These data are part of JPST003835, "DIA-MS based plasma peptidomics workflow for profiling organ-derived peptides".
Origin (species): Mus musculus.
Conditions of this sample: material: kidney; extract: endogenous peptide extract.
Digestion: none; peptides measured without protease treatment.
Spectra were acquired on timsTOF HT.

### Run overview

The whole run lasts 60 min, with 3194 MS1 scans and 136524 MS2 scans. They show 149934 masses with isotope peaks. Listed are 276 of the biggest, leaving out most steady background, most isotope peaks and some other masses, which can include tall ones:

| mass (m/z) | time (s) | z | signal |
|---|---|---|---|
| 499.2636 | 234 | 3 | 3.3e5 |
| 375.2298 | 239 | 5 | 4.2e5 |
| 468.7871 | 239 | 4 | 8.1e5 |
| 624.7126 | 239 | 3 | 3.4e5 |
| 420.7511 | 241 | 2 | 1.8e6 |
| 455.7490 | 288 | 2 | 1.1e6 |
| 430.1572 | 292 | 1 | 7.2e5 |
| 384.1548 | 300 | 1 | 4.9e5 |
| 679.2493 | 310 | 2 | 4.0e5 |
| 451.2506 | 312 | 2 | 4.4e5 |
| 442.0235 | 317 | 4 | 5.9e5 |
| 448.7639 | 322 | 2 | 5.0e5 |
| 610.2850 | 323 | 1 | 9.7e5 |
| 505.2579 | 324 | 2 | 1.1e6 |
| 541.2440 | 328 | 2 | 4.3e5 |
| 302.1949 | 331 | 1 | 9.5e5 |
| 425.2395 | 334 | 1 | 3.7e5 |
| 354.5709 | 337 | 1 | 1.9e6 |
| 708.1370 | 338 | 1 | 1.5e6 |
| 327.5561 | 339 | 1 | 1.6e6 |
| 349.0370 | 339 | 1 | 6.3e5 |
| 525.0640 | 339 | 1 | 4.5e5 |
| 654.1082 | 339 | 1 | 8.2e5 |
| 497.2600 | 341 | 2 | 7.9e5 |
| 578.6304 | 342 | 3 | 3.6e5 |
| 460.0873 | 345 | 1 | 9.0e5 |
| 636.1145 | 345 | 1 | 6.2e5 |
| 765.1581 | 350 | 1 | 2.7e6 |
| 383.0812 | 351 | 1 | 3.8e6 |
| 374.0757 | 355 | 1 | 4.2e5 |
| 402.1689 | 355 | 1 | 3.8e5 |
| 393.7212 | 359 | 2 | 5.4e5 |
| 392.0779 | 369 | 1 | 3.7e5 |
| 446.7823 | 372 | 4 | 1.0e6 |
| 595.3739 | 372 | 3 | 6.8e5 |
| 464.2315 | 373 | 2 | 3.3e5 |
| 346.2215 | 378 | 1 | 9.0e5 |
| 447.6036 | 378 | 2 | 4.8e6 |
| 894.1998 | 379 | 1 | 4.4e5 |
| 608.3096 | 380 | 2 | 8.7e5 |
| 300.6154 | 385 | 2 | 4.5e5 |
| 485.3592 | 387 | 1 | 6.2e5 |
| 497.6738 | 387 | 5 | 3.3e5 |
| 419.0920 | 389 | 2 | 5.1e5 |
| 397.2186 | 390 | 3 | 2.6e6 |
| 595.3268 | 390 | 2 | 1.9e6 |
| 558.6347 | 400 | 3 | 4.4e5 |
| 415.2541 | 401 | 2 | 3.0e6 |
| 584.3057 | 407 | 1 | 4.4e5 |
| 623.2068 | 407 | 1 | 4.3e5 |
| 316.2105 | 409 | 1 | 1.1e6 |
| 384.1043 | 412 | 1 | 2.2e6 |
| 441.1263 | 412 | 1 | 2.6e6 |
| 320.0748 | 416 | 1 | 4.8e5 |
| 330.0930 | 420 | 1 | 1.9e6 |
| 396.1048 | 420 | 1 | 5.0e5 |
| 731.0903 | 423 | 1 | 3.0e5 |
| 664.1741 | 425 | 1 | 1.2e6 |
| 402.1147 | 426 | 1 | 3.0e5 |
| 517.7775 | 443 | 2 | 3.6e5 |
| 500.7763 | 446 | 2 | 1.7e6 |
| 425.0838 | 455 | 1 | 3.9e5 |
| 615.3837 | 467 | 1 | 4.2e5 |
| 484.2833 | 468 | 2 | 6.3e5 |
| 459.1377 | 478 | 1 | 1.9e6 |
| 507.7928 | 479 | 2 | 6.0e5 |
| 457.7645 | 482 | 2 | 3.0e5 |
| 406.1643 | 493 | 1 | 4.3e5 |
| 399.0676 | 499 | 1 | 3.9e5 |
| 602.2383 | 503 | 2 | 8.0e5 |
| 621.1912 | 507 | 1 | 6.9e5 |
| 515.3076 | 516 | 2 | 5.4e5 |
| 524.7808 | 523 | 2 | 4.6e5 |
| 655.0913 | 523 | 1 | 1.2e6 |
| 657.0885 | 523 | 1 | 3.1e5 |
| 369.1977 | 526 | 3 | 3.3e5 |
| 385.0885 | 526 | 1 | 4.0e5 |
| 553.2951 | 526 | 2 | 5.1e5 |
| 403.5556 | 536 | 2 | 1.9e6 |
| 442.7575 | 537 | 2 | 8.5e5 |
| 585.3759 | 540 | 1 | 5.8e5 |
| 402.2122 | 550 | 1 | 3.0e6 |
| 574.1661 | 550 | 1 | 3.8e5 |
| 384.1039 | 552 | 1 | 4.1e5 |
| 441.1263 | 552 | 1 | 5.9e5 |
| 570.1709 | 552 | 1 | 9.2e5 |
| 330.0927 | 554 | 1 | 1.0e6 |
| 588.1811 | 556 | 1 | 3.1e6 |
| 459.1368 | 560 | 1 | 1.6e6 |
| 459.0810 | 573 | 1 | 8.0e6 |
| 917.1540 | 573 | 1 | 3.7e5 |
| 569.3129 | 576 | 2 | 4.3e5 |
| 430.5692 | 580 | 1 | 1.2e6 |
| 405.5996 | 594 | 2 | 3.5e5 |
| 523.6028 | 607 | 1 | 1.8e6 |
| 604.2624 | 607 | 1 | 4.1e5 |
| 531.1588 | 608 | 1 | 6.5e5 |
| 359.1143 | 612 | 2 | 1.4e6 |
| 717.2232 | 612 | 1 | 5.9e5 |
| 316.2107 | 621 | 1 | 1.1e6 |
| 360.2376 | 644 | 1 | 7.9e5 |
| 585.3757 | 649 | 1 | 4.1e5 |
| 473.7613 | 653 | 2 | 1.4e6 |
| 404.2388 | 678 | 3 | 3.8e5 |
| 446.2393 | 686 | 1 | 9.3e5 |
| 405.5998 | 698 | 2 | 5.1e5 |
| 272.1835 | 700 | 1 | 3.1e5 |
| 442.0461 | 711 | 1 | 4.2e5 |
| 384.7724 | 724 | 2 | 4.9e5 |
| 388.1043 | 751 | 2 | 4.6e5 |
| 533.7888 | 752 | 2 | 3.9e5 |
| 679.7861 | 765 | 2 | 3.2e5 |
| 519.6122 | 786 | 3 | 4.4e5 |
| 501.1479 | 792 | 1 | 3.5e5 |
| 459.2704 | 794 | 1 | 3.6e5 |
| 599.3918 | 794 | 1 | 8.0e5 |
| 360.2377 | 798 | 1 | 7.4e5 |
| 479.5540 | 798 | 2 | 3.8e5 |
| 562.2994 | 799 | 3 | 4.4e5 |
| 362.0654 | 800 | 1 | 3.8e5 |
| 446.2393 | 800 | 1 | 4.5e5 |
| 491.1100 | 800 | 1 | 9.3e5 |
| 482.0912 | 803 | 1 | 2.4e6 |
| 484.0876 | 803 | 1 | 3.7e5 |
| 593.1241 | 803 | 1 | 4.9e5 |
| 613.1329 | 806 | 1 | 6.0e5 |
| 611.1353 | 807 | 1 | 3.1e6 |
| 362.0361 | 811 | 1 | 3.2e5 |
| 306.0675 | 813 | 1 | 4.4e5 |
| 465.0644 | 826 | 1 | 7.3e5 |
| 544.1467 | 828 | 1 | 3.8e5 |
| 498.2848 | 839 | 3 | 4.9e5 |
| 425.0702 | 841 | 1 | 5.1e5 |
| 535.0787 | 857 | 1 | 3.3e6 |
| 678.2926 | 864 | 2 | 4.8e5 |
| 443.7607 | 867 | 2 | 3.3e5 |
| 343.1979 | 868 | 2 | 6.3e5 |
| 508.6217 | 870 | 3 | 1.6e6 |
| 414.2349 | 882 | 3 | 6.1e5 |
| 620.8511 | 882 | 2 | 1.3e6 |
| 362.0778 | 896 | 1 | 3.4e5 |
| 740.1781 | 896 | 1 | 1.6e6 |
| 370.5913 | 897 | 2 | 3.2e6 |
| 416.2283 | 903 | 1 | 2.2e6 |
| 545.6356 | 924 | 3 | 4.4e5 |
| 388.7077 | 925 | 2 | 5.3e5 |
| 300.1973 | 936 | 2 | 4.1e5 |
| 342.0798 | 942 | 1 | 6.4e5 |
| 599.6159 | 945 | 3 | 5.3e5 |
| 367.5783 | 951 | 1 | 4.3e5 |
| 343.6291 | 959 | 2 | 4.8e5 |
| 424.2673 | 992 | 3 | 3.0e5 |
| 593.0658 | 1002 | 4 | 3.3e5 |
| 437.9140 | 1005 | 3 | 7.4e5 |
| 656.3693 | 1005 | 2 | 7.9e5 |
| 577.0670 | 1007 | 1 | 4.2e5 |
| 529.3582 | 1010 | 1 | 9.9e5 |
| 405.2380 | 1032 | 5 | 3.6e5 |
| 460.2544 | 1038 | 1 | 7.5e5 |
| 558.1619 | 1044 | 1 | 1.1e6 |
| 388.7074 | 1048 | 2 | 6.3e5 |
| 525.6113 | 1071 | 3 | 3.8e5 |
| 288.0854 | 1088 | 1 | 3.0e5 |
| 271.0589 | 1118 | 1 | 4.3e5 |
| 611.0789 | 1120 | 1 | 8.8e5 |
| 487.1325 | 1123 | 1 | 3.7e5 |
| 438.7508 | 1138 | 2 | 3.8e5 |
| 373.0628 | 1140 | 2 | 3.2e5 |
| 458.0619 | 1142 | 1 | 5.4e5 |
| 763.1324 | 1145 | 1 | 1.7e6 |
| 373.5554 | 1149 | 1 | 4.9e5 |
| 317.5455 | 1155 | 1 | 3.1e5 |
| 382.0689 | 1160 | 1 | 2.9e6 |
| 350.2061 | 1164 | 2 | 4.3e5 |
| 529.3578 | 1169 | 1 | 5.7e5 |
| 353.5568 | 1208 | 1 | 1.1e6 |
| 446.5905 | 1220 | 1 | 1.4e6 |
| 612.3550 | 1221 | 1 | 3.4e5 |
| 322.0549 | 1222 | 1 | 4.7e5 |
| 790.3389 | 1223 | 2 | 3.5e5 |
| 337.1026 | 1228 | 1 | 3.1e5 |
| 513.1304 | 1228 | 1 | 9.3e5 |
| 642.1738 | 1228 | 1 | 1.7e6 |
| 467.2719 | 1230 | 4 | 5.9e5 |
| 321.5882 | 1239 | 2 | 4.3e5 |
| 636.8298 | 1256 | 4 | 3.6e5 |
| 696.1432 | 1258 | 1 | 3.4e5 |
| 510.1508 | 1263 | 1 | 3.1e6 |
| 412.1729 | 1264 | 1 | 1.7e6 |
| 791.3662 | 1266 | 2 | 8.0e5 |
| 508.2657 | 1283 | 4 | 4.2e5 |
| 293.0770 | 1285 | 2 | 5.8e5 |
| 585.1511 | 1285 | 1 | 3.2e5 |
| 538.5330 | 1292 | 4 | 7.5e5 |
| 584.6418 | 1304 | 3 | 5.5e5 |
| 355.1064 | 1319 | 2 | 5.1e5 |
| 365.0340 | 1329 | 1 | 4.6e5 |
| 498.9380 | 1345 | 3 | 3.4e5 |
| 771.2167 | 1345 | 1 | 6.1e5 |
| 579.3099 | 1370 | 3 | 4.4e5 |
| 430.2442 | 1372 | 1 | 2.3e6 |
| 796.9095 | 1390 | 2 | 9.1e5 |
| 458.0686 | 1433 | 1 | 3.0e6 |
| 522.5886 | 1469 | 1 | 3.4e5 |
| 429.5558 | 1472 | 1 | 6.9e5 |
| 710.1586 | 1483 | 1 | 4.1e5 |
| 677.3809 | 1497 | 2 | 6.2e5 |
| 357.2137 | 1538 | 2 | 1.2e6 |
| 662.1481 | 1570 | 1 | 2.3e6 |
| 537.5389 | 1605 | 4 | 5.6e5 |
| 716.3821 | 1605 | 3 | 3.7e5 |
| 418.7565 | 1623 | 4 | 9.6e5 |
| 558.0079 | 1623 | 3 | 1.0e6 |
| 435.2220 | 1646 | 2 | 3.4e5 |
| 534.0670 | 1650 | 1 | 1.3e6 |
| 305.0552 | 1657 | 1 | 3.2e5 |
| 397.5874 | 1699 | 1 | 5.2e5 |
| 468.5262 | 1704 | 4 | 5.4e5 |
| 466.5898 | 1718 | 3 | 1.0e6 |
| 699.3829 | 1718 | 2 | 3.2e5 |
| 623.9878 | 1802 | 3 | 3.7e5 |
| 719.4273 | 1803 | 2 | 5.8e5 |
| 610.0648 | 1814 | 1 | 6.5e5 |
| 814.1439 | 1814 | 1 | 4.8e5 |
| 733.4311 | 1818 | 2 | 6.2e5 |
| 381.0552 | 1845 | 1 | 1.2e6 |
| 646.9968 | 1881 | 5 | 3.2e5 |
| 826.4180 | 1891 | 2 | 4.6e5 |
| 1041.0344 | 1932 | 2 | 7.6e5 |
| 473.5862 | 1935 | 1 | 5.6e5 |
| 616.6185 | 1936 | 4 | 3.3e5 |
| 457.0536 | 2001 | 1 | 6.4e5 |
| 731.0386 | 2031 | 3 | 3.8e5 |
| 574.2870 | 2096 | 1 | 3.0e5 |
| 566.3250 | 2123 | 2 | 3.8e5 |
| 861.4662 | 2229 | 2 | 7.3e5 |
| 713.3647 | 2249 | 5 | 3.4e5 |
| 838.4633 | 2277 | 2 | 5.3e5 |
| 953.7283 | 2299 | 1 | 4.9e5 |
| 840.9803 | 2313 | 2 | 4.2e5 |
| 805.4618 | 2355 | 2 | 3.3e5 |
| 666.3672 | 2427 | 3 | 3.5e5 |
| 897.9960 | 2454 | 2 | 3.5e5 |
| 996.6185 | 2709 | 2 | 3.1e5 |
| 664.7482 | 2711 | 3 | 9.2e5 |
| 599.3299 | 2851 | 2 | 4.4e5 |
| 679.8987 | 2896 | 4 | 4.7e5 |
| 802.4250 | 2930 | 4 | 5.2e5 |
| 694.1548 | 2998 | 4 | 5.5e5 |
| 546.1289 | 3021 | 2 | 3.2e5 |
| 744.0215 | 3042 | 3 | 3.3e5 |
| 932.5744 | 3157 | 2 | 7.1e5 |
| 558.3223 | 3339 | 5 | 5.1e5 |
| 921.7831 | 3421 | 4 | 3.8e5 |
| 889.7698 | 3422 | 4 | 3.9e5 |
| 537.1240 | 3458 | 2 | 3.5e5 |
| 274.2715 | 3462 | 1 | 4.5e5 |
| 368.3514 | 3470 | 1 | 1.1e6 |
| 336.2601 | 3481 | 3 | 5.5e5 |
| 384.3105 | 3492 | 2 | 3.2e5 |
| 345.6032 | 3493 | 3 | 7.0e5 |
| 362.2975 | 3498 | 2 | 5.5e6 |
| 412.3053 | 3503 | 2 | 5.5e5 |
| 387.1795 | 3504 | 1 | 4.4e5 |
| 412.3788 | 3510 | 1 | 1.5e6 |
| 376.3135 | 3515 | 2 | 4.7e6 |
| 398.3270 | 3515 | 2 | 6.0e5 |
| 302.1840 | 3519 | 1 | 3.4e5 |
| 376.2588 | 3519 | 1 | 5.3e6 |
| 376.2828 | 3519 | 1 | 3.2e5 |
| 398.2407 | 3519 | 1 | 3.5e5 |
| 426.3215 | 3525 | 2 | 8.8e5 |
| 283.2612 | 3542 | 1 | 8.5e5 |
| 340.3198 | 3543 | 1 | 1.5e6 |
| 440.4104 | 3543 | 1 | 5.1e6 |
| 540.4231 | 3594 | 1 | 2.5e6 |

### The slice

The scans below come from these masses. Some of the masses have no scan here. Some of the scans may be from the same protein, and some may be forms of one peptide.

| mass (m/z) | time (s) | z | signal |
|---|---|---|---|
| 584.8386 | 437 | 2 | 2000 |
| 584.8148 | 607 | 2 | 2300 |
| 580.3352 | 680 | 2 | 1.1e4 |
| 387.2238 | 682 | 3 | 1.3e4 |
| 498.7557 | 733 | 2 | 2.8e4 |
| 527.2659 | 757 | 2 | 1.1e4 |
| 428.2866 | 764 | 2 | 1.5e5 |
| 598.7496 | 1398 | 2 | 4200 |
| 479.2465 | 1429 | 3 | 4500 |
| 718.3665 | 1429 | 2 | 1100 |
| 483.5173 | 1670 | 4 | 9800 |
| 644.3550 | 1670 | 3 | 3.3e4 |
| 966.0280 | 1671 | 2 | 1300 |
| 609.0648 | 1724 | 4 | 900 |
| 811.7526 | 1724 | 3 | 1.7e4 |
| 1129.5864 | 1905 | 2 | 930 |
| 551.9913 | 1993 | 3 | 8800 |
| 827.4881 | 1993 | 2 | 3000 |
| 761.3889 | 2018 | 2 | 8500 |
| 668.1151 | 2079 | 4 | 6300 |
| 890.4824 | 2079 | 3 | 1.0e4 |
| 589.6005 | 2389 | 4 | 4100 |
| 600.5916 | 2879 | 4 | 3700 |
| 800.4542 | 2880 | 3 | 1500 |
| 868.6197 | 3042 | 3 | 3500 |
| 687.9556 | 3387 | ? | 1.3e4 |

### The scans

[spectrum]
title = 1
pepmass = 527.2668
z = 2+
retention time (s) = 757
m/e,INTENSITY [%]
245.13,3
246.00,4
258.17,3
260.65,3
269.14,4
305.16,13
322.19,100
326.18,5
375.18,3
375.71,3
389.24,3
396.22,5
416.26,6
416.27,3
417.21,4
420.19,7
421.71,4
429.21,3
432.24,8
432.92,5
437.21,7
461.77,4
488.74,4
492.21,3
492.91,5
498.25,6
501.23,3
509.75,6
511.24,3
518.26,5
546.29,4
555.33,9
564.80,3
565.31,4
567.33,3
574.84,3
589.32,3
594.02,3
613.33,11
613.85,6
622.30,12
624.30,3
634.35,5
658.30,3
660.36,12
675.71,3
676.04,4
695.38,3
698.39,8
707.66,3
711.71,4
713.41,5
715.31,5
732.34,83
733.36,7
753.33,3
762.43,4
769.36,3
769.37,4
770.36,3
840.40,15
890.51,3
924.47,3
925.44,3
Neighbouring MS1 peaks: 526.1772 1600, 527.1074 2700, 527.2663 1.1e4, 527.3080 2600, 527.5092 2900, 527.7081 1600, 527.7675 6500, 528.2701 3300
Explained peaks: 322.19 is y2 +FR | 437.21 is y3 +D | 622.30 is y5 +NA | 769.36 is y6 +F | 840.40 is y7 +A | 432.24 is b4 | 546.29 is b5 +N | 732.34 is b7 +AD | 305.16 is y2-NH3 | 420.19 is y3-NH3 | 715.31 is b7-NH3 | 518.26 is parent-H2O^2
What it could be:
1. GRAFNADFR 99%

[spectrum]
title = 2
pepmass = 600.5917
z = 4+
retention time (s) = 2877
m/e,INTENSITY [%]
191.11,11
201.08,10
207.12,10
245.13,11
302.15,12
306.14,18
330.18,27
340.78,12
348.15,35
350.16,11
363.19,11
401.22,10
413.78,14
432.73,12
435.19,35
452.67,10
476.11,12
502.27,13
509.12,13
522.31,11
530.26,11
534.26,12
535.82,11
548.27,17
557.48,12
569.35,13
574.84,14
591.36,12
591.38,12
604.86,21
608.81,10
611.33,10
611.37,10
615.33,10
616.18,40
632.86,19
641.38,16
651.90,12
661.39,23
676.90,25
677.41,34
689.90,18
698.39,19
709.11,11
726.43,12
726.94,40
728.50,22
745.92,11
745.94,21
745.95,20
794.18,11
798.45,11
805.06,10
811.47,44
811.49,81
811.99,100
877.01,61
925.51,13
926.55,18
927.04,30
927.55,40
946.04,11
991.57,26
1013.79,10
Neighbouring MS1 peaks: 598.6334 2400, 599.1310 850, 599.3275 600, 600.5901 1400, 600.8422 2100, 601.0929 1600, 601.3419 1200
Explained peaks: 728.50 is y7 | 641.38 is y12^2 | 676.90 is y13^2 +A | 726.43 is y14^2 +V | 811.49 is y16^2 +GL | 877.01 is y17^2 +M | 926.55 is y18^2 +V | 548.27 is b5 | 330.18 is b3-H2O | 401.22 is b4-H2O | 530.26 is b5-H2O | 302.15 is int. MGL | 306.14 is int. SFA | 348.15 is int. FAE | 435.19 is int. SFAE | 677.41 is y13^2 M+1 | 811.99 is y16^2 M+1
What it could be:
1. LSFAEVMGLVANRDAPGGKKLLL 90%

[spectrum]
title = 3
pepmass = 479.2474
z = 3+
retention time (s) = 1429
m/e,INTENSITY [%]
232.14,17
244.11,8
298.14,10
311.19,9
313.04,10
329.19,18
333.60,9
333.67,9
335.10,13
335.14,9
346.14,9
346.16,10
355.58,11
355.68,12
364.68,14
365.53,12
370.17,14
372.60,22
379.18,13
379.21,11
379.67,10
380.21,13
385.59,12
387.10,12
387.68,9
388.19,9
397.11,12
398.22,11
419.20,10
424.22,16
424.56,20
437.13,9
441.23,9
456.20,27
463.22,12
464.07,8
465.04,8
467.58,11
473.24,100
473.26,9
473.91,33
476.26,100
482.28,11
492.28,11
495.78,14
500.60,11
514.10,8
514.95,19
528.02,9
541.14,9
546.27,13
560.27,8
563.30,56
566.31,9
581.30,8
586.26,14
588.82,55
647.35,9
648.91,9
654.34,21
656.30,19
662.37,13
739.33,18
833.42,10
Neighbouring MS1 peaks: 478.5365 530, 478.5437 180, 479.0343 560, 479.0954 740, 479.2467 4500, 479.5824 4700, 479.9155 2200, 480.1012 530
Explained peaks: 379.21 is y3 +GRF | 476.26 is y4 +P | 563.30 is y5 +S | 662.37 is y6 +V | 495.78 is y9^2 +RAT | 588.82 is y10^2 +W | 654.34 is y11^2 +M | 387.68 is b6^2 | 546.27 is y5-NH3 | 656.30 is b5-NH3 | 379.18 is b6-NH3^2 | 473.24 is parent-H2O^3 | 311.19 is int. PGR | 329.19 is int. RAT | 398.22 is int. SPGR | 388.19 is b6^2 M+1
What it could be:
1. QMWRATVSPGRF 99%

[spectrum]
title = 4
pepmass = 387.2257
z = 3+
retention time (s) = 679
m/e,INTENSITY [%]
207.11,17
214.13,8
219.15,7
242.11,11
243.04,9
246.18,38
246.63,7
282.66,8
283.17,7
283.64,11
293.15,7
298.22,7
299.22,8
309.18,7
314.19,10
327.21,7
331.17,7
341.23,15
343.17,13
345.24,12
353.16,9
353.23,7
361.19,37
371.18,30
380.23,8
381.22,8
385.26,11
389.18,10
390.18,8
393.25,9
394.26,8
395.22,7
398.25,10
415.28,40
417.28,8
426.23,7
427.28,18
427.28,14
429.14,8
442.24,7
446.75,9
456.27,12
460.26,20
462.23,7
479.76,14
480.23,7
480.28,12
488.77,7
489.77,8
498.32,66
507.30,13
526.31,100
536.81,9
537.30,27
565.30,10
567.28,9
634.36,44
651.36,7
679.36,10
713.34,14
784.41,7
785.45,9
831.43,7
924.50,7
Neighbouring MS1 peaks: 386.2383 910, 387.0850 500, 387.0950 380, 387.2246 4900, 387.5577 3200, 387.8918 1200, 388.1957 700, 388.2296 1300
Explained peaks: 246.18 is y2 +VK | 393.25 is y3 +F | 480.28 is y4 +S | 537.30 is y5 +G | 634.36 is y6 +P | 341.23 is b3 +AIR | 398.25 is b4 +G | 526.31 is b5 +Q | 479.76 is y9-NH3^2 | 498.32 is a5 | 381.22 is parent-H2O^3 | 242.11 is int. PGS | 327.21 is int. IRG | 389.18 is int. PGSF
What it could be:
1. AIRGQPGSFVK 99%

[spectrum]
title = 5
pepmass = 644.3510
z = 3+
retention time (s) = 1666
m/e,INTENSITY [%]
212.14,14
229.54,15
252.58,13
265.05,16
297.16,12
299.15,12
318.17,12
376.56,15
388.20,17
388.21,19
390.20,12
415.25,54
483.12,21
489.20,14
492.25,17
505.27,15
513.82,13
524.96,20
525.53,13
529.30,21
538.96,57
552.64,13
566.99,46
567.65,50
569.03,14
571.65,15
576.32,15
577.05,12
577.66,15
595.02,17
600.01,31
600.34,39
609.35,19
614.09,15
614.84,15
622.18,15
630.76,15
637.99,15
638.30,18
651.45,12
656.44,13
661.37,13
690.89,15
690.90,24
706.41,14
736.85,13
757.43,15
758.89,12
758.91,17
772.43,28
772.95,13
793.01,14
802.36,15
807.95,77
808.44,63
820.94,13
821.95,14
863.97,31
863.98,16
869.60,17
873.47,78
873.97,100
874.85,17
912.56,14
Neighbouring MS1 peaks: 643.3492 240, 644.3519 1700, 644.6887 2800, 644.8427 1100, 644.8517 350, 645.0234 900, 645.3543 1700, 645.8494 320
Explained peaks: 415.25 is y4 | 656.44 is y6 +KI | 690.90 is y12^2 | 772.43 is y13^2 +Y | 807.95 is y14^2 +A | 873.47 is y15^2 +M | 388.21 is b4 | 638.30 is b6 +YS | 758.91 is b13^2 | 863.97 is b15^2 +PI | 299.15 is b3-H2O | 873.97 is y15^2 M+1
What it could be:
1. GKMAYSYFQAKKIPIVS 99%

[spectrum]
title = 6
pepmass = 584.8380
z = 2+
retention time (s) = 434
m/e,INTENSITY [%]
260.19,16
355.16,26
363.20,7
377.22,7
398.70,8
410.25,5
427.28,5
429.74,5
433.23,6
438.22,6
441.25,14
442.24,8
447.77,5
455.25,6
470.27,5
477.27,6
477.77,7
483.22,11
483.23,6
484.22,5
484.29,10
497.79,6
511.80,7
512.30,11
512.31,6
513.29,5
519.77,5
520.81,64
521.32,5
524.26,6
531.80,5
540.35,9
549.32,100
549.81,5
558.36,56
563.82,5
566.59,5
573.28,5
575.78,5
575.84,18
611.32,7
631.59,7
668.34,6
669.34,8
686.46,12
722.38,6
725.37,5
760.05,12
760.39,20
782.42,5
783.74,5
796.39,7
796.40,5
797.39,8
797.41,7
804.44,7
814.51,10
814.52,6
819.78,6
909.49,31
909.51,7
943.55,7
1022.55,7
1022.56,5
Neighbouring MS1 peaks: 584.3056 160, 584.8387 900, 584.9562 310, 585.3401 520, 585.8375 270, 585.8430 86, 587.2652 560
Explained peaks: 260.19 is y2 +IK | 558.36 is y5 +GQI | 686.46 is y6 +K | 814.51 is y7 +Q | 943.55 is y8 +E | 520.81 is y9^2 +P | 549.32 is y10^2 +G | 355.16 is b4 | 483.22 is b5 +Q | 611.32 is b6 +K | 668.34 is b7 +G | 796.39 is b8 +Q | 398.70 is b8^2 | 909.49 is b9 +I | 455.25 is b9^2 | 1022.56 is b10 +I | 511.80 is y9-H2O^2 | 512.30 is y9-NH3^2 | 575.84 is parent-H2O^2 | 442.24 is int. QKGQ
What it could be:
1. AGPEQKGQIIK 99%

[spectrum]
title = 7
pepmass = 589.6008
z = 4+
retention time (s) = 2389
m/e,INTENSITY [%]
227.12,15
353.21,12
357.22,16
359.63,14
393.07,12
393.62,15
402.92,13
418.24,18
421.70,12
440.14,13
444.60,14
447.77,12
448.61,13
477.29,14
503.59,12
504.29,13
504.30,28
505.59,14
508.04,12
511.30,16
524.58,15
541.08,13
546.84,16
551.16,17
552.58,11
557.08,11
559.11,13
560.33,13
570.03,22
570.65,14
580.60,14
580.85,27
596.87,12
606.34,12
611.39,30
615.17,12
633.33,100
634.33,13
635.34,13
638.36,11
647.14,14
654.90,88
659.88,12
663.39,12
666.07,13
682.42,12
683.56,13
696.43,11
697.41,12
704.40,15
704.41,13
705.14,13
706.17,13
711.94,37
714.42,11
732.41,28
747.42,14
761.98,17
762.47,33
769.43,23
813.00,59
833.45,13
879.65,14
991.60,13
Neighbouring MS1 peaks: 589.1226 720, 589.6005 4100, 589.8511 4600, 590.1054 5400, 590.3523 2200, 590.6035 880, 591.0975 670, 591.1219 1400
Explained peaks: 611.39 is y11^2 | 654.90 is y12^2 +S | 357.22 is b3 +SRL | 504.30 is b4 +F | 633.33 is b5 +E | 732.41 is b6 +V | 833.45 is b7 +T | 227.12 is b2-NH3 | 704.41 is a6
What it could be:
1. SRLFEVTTLSGPRLPKTQLVL 90%

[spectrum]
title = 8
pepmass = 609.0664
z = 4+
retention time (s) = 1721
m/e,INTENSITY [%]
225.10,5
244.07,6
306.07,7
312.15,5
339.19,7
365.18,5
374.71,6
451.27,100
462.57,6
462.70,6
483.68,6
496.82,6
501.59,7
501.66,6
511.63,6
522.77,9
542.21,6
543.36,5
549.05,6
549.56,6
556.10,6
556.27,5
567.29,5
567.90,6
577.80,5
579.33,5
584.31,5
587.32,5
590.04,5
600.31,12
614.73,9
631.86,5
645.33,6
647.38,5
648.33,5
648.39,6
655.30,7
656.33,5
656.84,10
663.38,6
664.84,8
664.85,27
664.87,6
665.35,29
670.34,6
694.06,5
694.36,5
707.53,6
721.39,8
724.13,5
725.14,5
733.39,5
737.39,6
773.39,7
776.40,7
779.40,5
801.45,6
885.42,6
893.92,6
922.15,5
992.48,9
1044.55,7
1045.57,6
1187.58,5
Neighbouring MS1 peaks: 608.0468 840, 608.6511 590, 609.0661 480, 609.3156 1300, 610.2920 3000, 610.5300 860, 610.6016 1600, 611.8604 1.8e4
Explained peaks: 801.45 is y6 | 1044.55 is y8 +NE | 522.77 is y8^2 | 579.33 is y9^2 +L | 664.85 is y11^2 +NG | 721.39 is y12^2 +I | 893.92 is y15^2 +DDD | 225.10 is b2 +HS | 451.27 is b4 +IL | 647.38 is b6 +PV | 992.48 is b9 +DDD | 656.33 is y11-NH3^2 | 885.42 is y15-NH3^2 | 312.15 is int. PVD | 542.21 is int. PVDDD | 655.30 is int. PVDDDI | 665.35 is y11^2 M+1
What it could be:
1. HSILPVDDDINGLNEEQKQLR 90%

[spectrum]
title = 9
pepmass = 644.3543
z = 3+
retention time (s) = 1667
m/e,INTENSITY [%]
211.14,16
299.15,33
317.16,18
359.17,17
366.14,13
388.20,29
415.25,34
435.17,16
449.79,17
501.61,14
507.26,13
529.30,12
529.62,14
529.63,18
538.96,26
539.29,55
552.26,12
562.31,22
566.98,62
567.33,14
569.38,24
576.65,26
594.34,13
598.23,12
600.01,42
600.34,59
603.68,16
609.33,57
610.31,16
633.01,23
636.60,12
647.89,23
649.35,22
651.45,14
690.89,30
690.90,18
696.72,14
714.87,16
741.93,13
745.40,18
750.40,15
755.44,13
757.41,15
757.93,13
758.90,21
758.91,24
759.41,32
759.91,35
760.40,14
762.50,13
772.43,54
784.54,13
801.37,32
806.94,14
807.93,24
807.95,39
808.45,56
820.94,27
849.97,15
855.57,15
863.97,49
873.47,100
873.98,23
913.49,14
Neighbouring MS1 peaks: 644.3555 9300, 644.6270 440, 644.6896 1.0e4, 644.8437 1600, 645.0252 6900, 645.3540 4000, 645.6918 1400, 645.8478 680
Same precursor as scan 5 and at about the same time. Recurring here: scan 5's b4, b13^2, b15^2, y4, y12^2, y13^2, y14^2 and y15^2.
Explained peaks: 415.25 is y4 | 784.54 is y7 +KKI | 855.57 is y8 +A | 690.89 is y12^2 | 772.43 is y13^2 +Y | 807.95 is y14^2 +A | 873.47 is y15^2 +M | 317.16 is b3 +GKM | 388.20 is b4 +A | 801.37 is b7 +YSY | 758.90 is b13^2 | 863.97 is b15^2 +PI | 913.49 is b16^2 +V | 299.15 is b3-H2O | 750.40 is b13-NH3^2 | 808.45 is y14^2 M+1
What it could be:
1. GKMAYSYFQAKKIPIVS 99%

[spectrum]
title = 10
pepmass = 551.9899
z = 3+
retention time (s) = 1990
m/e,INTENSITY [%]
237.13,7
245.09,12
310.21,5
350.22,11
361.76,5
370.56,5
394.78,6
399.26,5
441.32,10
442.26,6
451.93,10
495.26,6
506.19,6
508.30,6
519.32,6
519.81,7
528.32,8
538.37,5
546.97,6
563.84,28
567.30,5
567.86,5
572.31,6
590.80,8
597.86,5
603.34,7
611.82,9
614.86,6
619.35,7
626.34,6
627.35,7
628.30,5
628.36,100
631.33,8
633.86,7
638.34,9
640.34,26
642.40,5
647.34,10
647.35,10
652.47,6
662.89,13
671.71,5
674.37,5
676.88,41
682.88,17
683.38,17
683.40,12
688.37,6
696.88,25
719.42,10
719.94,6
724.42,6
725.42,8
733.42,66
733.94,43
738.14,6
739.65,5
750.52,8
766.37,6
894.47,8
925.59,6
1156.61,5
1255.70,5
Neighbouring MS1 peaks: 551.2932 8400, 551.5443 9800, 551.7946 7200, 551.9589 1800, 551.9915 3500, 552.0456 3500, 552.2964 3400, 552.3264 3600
Explained peaks: 399.26 is y4 | 441.32 is b4 | 538.37 is b5 +P | 750.52 is b7 +IV | 528.32 is b10^2 +SSM | 563.84 is b11^2 +A | 1255.70 is b12 +E | 628.36 is b12^2 | 676.88 is b13^2 +P | 733.42 is b14^2 +L | 519.32 is b10-H2O^2 | 619.35 is b12-H2O^2 | 724.42 is b14-H2O^2 | 310.21 is int. PIV
What it could be:
1. AKKIPIVSSMAEPLVA 99%

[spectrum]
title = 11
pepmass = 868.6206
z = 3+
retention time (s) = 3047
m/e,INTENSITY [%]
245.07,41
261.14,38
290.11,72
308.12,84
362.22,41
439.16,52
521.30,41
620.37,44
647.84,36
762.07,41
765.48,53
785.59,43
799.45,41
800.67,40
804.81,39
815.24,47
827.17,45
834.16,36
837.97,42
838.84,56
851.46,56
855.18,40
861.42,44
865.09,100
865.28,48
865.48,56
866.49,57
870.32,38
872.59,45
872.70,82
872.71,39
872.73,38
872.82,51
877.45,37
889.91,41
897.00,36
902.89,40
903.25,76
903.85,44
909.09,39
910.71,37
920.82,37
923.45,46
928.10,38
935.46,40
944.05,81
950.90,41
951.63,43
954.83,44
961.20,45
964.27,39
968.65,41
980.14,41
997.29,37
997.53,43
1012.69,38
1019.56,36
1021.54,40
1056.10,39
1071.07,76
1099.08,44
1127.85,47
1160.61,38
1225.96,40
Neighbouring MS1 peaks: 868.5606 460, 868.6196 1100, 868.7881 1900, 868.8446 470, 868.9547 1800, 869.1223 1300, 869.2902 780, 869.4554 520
Explained peaks: no ion series assigned
What it could be: no reliable match

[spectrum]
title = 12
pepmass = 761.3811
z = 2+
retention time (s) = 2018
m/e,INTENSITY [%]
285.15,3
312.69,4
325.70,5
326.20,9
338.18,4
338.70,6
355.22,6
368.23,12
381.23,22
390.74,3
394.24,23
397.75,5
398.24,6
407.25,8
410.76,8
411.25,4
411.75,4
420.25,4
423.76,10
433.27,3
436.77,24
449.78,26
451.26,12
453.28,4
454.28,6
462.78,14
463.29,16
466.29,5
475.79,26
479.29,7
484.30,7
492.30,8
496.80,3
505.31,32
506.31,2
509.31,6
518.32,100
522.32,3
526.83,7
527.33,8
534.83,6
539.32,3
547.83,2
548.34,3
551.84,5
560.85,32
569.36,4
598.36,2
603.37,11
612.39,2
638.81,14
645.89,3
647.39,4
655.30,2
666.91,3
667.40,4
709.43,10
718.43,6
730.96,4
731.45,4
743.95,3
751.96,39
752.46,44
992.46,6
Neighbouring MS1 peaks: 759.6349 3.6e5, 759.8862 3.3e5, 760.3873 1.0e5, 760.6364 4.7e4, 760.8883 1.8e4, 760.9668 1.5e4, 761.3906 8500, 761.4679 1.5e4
Against scan 8, this peptide measures about 911.49 Da lighter. The peaks in common include that scan's b4, b6 and b9.
Explained peaks: 338.18 is b3 +HSI | 451.26 is b4 +L | 647.39 is b6 +PV | 992.46 is b9 +DDD | 638.81 is b12^2 +ING
What it could be:
1. HSILPVDDDINGLN 90%

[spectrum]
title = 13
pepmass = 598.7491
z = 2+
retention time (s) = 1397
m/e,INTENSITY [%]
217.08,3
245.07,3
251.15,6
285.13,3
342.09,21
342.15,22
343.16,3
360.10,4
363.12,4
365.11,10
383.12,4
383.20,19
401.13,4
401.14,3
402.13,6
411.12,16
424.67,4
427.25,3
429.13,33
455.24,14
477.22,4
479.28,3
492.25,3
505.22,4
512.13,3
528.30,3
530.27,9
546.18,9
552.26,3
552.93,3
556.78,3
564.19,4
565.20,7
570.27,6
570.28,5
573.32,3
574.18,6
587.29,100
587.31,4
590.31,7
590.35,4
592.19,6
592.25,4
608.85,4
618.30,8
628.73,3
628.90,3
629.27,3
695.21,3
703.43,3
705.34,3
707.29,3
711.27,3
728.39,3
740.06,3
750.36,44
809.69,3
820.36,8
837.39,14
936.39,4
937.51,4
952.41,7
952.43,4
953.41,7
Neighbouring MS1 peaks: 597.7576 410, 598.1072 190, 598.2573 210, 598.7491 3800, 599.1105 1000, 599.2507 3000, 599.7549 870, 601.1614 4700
Explained peaks: 383.20 is y3 +HLN | 530.27 is y4 +F | 587.29 is y5 +G | 750.36 is y6 +Y | 837.39 is y7 +S | 952.41 is y8 +D | 360.10 is b3 +EDD | 570.27 is y5-NH3 | 820.36 is y7-NH3 | 342.09 is b3-H2O | 429.13 is b4-H2O | 592.19 is b5-H2O | 217.08 is a2 | 342.15 is int. GFH | 455.24 is int. GFHL | 505.22 is int. YGFH | 953.41 is y8 M+1
What it could be:
1. EDDSYGFHLN 99%

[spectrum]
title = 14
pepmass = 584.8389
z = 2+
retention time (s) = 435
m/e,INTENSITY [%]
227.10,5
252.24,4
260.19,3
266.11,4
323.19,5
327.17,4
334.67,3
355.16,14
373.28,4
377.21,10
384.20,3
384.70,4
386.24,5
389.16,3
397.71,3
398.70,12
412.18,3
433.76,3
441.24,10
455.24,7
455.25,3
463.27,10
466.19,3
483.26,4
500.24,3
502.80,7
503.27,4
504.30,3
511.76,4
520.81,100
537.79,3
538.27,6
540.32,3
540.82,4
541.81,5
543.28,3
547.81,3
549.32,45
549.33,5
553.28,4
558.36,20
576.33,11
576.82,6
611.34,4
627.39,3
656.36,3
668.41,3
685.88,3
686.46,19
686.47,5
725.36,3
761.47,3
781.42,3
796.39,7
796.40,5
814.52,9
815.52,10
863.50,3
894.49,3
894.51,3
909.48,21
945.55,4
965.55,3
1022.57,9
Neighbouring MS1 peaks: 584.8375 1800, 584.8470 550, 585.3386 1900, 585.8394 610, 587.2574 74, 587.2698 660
Same precursor as scan 6 and at about the same time. The peaks in common include scan 6's b9, b9^2, b10, y5, y6, y7, y9^2 and y10^2.
Explained peaks: 373.28 is y3 +IIK | 558.36 is y5 +GQ | 686.46 is y6 +K | 814.52 is y7 +Q | 520.81 is y9^2 +PE | 549.32 is y10^2 +G | 355.16 is b4 | 334.67 is b7^2 +QKG | 796.39 is b8 +Q | 398.70 is b8^2 | 909.48 is b9 +I | 455.25 is b9^2 | 1022.57 is b10 +I | 463.27 is y8-H2O^2 | 540.32 is y10-H2O^2 | 466.19 is b5-NH3 | 503.27 is b10-NH3^2 | 327.17 is a4 | 576.33 is parent-NH3^2 | 412.18 is int. GPEQ | 540.82 is y10-H2O^2 M+1
What it could be:
1. AGPEQKGQIIK 99%

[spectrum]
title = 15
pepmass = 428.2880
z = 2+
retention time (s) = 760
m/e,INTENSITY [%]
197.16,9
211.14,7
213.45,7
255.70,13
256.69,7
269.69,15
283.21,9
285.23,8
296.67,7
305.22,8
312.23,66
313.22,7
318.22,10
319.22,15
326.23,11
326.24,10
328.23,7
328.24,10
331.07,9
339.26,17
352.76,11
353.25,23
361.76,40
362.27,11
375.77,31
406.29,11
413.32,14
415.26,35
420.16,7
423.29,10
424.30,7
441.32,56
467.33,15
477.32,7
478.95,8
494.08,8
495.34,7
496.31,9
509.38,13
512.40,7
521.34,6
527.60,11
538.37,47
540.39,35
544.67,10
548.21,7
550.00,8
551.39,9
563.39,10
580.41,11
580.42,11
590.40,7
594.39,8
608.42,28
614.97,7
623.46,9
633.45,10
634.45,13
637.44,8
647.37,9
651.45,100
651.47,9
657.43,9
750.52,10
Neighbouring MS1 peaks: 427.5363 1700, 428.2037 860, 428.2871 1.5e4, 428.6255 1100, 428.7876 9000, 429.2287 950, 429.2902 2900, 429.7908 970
Compared with scan 10, this peptide measures about 798.39 Da lighter. Recurring here: scan 10's b4, b5 and b7.
Explained peaks: 415.26 is y4 | 328.23 is b3 +AKK | 441.32 is b4 +I | 538.37 is b5 +P | 269.69 is b5^2 | 651.45 is b6 +I | 326.23 is b6^2 | 750.52 is b7 +V | 375.77 is b7^2 | 521.34 is b5-NH3 | 633.45 is b6-H2O | 413.32 is a4 | 623.46 is a6 | 423.29 is int. IPIV | 467.33 is int. KKIP
What it could be:
1. AKKIPIVS 90%

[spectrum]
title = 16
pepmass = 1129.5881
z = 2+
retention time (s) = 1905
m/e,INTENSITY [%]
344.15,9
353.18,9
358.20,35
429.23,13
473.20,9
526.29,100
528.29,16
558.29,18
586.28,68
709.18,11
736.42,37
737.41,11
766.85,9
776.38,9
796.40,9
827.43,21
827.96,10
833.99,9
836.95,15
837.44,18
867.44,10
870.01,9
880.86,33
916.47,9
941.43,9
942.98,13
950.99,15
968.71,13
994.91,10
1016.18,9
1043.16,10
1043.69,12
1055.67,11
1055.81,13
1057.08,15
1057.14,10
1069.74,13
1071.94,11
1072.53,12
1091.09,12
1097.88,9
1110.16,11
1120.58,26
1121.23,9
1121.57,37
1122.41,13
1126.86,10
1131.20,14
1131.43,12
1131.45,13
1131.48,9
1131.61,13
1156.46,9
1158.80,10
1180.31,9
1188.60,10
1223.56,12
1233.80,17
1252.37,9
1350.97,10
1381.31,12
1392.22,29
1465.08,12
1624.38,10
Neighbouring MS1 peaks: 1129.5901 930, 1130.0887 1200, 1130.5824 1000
Explained peaks: 358.20 is y3 +PLE | 429.23 is y4 +A | 526.29 is y5 +P | 736.42 is y7 +PI | 836.95 is y17^2 | 344.15 is b3 +QSQ | 473.20 is b4 +E | 586.28 is b5 +L | 941.43 is b9 | 950.99 is b19^2 | 558.29 is a5 | 1120.58 is parent-H2O^2 | 837.44 is y17^2 M+1
What it could be:
1. QSQELPNGSVKEGPAPIPAPLE 90%

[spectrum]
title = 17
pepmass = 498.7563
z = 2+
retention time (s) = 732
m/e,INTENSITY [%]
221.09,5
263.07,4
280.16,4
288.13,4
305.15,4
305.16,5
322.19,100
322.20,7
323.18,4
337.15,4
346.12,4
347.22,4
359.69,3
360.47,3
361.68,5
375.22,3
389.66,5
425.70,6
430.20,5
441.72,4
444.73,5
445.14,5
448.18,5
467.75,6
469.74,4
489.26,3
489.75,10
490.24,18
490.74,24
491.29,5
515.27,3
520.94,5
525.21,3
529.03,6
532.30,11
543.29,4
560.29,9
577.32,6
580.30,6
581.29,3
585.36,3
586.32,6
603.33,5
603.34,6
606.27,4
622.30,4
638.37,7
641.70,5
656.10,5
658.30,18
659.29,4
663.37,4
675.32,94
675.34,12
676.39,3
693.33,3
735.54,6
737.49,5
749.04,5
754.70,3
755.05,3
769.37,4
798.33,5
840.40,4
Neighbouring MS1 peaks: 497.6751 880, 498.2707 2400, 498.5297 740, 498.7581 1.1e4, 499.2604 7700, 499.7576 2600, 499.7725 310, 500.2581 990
Against scan 1, the neutral mass is about 57.02 Da lighter. The peaks in common include scan 1's y2, y5, y6 and y7. Moved by the same mass: scan 1's b5 to 489.26 (b4 here), b7 to 675.32 (b6 here).
Explained peaks: 322.19 is y2 +FR | 622.30 is y5 +NAD | 769.37 is y6 +F | 840.40 is y7 +A | 489.26 is b4 | 560.29 is b5 +A | 675.32 is b6 +D | 305.16 is y2-NH3 | 658.30 is b6-NH3 | 347.22 is a3 | 532.30 is a5 | 489.75 is parent-H2O^2 | 490.24 is parent-NH3^2
What it could be:
1. RAFNADFR 99%

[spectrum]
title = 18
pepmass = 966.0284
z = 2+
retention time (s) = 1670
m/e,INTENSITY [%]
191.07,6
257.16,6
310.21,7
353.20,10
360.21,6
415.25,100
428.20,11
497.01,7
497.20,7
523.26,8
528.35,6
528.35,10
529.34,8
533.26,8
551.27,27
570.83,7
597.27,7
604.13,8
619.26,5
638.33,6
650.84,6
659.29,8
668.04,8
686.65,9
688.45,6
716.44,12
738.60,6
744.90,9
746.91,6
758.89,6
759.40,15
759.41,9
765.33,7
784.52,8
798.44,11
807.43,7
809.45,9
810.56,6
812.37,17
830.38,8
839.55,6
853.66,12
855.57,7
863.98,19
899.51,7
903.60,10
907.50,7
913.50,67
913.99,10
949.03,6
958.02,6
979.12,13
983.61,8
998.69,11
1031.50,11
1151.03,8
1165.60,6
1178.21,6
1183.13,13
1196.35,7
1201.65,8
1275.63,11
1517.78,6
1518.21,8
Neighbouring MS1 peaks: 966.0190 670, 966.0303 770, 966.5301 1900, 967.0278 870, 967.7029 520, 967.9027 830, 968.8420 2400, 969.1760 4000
Same neutral mass as scan 9, in a different charge state and at about the same time. Shared peaks include that scan's b13^2, b15^2, b16^2, y4, y7 and y8.
Explained peaks: 415.25 is y4 | 528.35 is y5 +I | 784.52 is y7 +KK | 855.57 is y8 +A | 983.61 is y9 +Q | 551.27 is b5 | 1275.63 is b11 | 758.89 is b13^2 +KI | 807.43 is b14^2 +P | 863.98 is b15^2 +I | 913.50 is b16^2 +V | 533.26 is b5-H2O | 798.44 is b14-H2O^2
What it could be:
1. GKMAYSYFQAKKIPIVS 99%

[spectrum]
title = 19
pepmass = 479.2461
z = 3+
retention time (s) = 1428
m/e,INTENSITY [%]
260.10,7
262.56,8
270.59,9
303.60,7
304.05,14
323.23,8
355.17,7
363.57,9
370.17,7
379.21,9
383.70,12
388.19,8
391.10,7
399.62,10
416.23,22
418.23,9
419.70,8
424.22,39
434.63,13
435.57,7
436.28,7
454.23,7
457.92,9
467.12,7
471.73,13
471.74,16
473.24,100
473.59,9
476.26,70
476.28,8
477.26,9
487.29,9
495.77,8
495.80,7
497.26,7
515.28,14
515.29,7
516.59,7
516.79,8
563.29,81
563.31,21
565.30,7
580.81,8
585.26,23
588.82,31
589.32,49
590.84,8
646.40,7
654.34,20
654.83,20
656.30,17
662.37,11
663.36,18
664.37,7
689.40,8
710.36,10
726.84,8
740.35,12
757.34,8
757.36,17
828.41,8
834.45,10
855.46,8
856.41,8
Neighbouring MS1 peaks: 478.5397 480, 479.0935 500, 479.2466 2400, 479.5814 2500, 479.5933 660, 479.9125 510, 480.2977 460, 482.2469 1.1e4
The same precursor as scan 3 and at about the same time. Recurring here: that scan's y3, y4, y5, y6, y9^2, y10^2 and y11^2.
Explained peaks: 379.21 is y3 +GRF | 476.26 is y4 +P | 563.29 is y5 +S | 662.37 is y6 +V | 834.45 is y8 +AT | 495.77 is y9^2 +R | 588.82 is y10^2 +W | 654.34 is y11^2 +M | 585.26 is b4-NH3 | 656.30 is b5-NH3 | 856.41 is b7-NH3 | 471.74 is b8-H2O^2 | 473.24 is parent-H2O^3 | 515.28 is int. WRAT | 654.83 is y11^2 M+1
What it could be:
1. QMWRATVSPGRF 99%

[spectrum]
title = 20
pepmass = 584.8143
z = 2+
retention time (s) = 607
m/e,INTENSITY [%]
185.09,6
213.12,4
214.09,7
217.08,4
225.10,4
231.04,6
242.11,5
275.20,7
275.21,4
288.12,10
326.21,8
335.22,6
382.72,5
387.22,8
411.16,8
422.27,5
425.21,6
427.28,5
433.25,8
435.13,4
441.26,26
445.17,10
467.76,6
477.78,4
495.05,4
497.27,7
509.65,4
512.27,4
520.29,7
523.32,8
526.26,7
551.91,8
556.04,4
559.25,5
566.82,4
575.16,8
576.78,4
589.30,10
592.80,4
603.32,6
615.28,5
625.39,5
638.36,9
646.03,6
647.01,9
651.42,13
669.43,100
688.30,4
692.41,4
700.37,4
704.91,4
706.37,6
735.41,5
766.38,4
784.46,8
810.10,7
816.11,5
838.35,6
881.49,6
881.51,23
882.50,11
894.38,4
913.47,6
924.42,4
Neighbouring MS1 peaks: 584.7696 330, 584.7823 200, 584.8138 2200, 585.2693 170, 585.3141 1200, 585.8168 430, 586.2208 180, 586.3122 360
Explained peaks: 275.21 is y2 +KK | 669.43 is y6 | 335.22 is y6^2 | 784.46 is y7 +D | 881.51 is y8 +P | 441.26 is y8^2 | 520.29 is y10^2 +SA | 217.08 is b2 +[Acetyl]-SS | 288.12 is b3 +A | 651.42 is y6-H2O | 326.21 is y6-H2O^2 | 467.76 is y9-H2O^2 | 523.32 is int. PPTVK
What it could be:
1. [Acetyl]-SSAPDPPTVKK 99%

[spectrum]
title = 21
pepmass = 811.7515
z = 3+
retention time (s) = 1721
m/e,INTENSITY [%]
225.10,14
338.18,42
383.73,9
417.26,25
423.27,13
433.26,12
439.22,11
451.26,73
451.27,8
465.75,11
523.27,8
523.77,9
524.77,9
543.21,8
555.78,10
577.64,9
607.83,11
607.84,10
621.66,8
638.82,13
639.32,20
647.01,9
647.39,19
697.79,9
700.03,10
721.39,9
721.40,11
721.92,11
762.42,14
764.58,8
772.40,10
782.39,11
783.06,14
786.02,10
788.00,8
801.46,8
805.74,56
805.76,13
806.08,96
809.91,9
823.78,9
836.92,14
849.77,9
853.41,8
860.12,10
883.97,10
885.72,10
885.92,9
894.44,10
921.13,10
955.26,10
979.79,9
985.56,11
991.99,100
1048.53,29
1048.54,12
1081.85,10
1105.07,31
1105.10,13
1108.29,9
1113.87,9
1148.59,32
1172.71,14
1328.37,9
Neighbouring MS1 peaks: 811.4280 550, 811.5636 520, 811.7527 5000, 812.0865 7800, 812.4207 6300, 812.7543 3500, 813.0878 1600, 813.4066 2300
The same neutral mass as scan 8, at another charge and at about the same time. The peaks in common include scan 8's b2, b4, b6, y6 and y12^2.
Explained peaks: 801.46 is y6 | 465.75 is y7^2 +E | 607.83 is y10^2 +GLN | 721.39 is y12^2 +IN | 991.99 is y17^2 | 1048.53 is y18^2 +L | 1105.07 is y19^2 +I | 1148.59 is y20^2 +S | 225.10 is b2 +HS | 338.18 is b3 +I | 451.26 is b4 +L | 647.39 is b6 +PV | 762.42 is b7 +D | 439.22 is b8^2 +D | 638.82 is b12^2 | 433.26 is b4-H2O | 423.27 is a4 | 805.74 is parent-H2O^3 | 806.08 is parent-NH3^3
What it could be:
1. HSILPVDDDINGLNEEQKQLR 99%

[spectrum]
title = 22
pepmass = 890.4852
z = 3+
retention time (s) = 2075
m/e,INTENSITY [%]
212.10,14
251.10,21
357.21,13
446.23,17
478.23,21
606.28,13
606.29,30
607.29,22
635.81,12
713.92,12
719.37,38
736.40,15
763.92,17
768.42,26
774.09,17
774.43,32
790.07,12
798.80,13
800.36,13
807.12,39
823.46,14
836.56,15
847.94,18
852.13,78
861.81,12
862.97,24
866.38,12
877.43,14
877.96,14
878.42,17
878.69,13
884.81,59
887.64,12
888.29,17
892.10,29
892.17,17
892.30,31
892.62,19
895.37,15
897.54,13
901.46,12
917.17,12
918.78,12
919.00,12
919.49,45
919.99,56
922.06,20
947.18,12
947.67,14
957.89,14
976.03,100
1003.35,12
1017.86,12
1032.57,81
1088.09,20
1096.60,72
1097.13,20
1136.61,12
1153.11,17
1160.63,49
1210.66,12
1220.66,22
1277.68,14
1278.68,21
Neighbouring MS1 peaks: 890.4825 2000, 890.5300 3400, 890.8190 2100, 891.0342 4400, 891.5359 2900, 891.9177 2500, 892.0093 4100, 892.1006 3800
Explained peaks: 919.49 is y17^2 | 976.03 is y18^2 +L | 1032.57 is y19^2 +L | 1096.60 is y20^2 +Q | 1160.63 is y21^2 +Q | 774.09 is y21^3 | 807.12 is y22^3 +V | 251.10 is b2 +SY | 478.23 is b4 +VQ | 606.28 is b5 +Q | 719.37 is b6 +L | 1136.61 is b20^2 | 1220.66 is b22^2 +PA | 1277.68 is b23^2 +N | 212.10 is y2-H2O | 1088.09 is y20-NH3^2 | 884.81 is parent-NH3^3 | 774.43 is y21^3 M+1 | 919.99 is y17^2 M+1
What it could be:
1. SYVQQLLNTVNKQRGFRAPAPANP 90%

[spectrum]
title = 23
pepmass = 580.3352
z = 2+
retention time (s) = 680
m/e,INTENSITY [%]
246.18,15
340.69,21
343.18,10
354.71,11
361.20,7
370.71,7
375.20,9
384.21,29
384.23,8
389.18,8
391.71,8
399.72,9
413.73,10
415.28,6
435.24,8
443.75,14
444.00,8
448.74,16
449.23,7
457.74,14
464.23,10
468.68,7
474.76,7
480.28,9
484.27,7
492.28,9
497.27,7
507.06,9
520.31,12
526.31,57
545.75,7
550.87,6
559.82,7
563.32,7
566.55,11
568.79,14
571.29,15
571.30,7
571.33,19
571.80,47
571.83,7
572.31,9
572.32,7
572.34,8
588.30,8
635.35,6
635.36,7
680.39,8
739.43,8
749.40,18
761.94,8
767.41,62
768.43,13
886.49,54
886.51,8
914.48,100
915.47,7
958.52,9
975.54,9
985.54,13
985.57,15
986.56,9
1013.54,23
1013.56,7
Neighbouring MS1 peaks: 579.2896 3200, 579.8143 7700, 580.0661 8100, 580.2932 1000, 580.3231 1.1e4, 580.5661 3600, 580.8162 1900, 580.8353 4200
The same neutral mass as scan 4, in a different charge state and at about the same time. Recurring here: that scan's b5, y2 and y4.
Explained peaks: 246.18 is y2 +VK | 480.28 is y4 +SF | 975.54 is y9 | 526.31 is b5 | 680.39 is b7 +PG | 340.69 is b7^2 | 767.41 is b8 +S | 384.21 is b8^2 | 914.48 is b9 +F | 457.74 is b9^2 | 1013.54 is b10 +V | 958.52 is y9-NH3 | 749.40 is b8-H2O | 375.20 is b8-H2O^2 | 448.74 is b9-H2O^2 | 449.23 is b9-NH3^2 | 886.49 is a9 | 571.33 is parent-H2O^2 | 389.18 is int. PGSF
What it could be:
1. AIRGQPGSFVK 99%

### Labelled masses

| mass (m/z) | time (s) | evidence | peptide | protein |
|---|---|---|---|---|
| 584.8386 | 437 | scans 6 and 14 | AGPEQKGQIIK | Pdzk1 |
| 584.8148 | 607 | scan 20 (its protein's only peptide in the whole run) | [Acetyl]-SSAPDPPTVKK | Smim8 (rests on one peptide) |
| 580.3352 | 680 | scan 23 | AIRGQPGSFVK | Pdzk1 |
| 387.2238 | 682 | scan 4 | AIRGQPGSFVK | Pdzk1 |
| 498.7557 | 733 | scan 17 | RAFNADFR | Ivd |
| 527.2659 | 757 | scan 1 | GRAFNADFR | Ivd |
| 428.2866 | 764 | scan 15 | AKKIPIVS | Pdzk1 |
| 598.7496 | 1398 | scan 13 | EDDSYGFHLN | Pdzk1 |
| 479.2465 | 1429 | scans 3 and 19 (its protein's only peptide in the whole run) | QMWRATVSPGRF | Tmem177 (rests on one peptide) |
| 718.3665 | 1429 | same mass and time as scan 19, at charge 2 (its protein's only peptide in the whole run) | QMWRATVSPGRF | Tmem177 (rests on one peptide) |
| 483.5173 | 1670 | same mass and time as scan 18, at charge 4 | GKMAYSYFQAKKIPIVS | Pdzk1 |
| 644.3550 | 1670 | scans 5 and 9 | GKMAYSYFQAKKIPIVS | Pdzk1 |
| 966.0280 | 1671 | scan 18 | GKMAYSYFQAKKIPIVS | Pdzk1 |
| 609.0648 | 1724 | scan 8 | HSILPVDDDINGLNEEQKQLR | Ivd |
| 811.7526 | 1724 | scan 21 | HSILPVDDDINGLNEEQKQLR | Ivd |
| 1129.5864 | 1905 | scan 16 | QSQELPNGSVKEGPAPIPAPLE | Pdzk1 |
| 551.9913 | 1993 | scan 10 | AKKIPIVSSMAEPLVA | Pdzk1 |
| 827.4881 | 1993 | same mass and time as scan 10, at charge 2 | AKKIPIVSSMAEPLVA | Pdzk1 |
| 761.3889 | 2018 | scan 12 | HSILPVDDDINGLN | Ivd |
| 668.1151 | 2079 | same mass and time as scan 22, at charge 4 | SYVQQLLNTVNKQRGFRAPAPANP | Myo7b |
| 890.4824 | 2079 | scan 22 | SYVQQLLNTVNKQRGFRAPAPANP | Myo7b |
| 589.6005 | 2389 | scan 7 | SRLFEVTTLSGPRLPKTQLVL | Myo7b |
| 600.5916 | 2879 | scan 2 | LSFAEVMGLVANRDAPGGKKLLL | Myo7b |
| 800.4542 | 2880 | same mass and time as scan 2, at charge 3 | LSFAEVMGLVANRDAPGGKKLLL | Myo7b |
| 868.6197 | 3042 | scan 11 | unassigned | - |
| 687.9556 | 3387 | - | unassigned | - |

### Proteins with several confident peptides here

- Scans 1, 8, 12, 17 and 21: 4 peptides of Isovaleryl-CoA dehydrogenase, mitochondrial (Ivd, Q9JHI5). These scans cover residues 31-51 and 416-424 of its 424 residues.
- Scans 2, 7 and 22: 3 peptides of Unconventional myosin-VIIb (Myo7b, Q99MZ6). These scans cover residues 1406-1426, 1446-1468 and 2090-2113 of its 2113 residues.
- Scans 4, 5, 6, 9, 10, 13, 14, 15, 16, 18 and 23: 7 peptides of Na(+)/H(+) exchange regulatory cofactor NHE-RF3 (Pdzk1, Q9JIL4). These scans cover residues 259-269, 340-361, 384-404 and 456-480 of its 519 residues.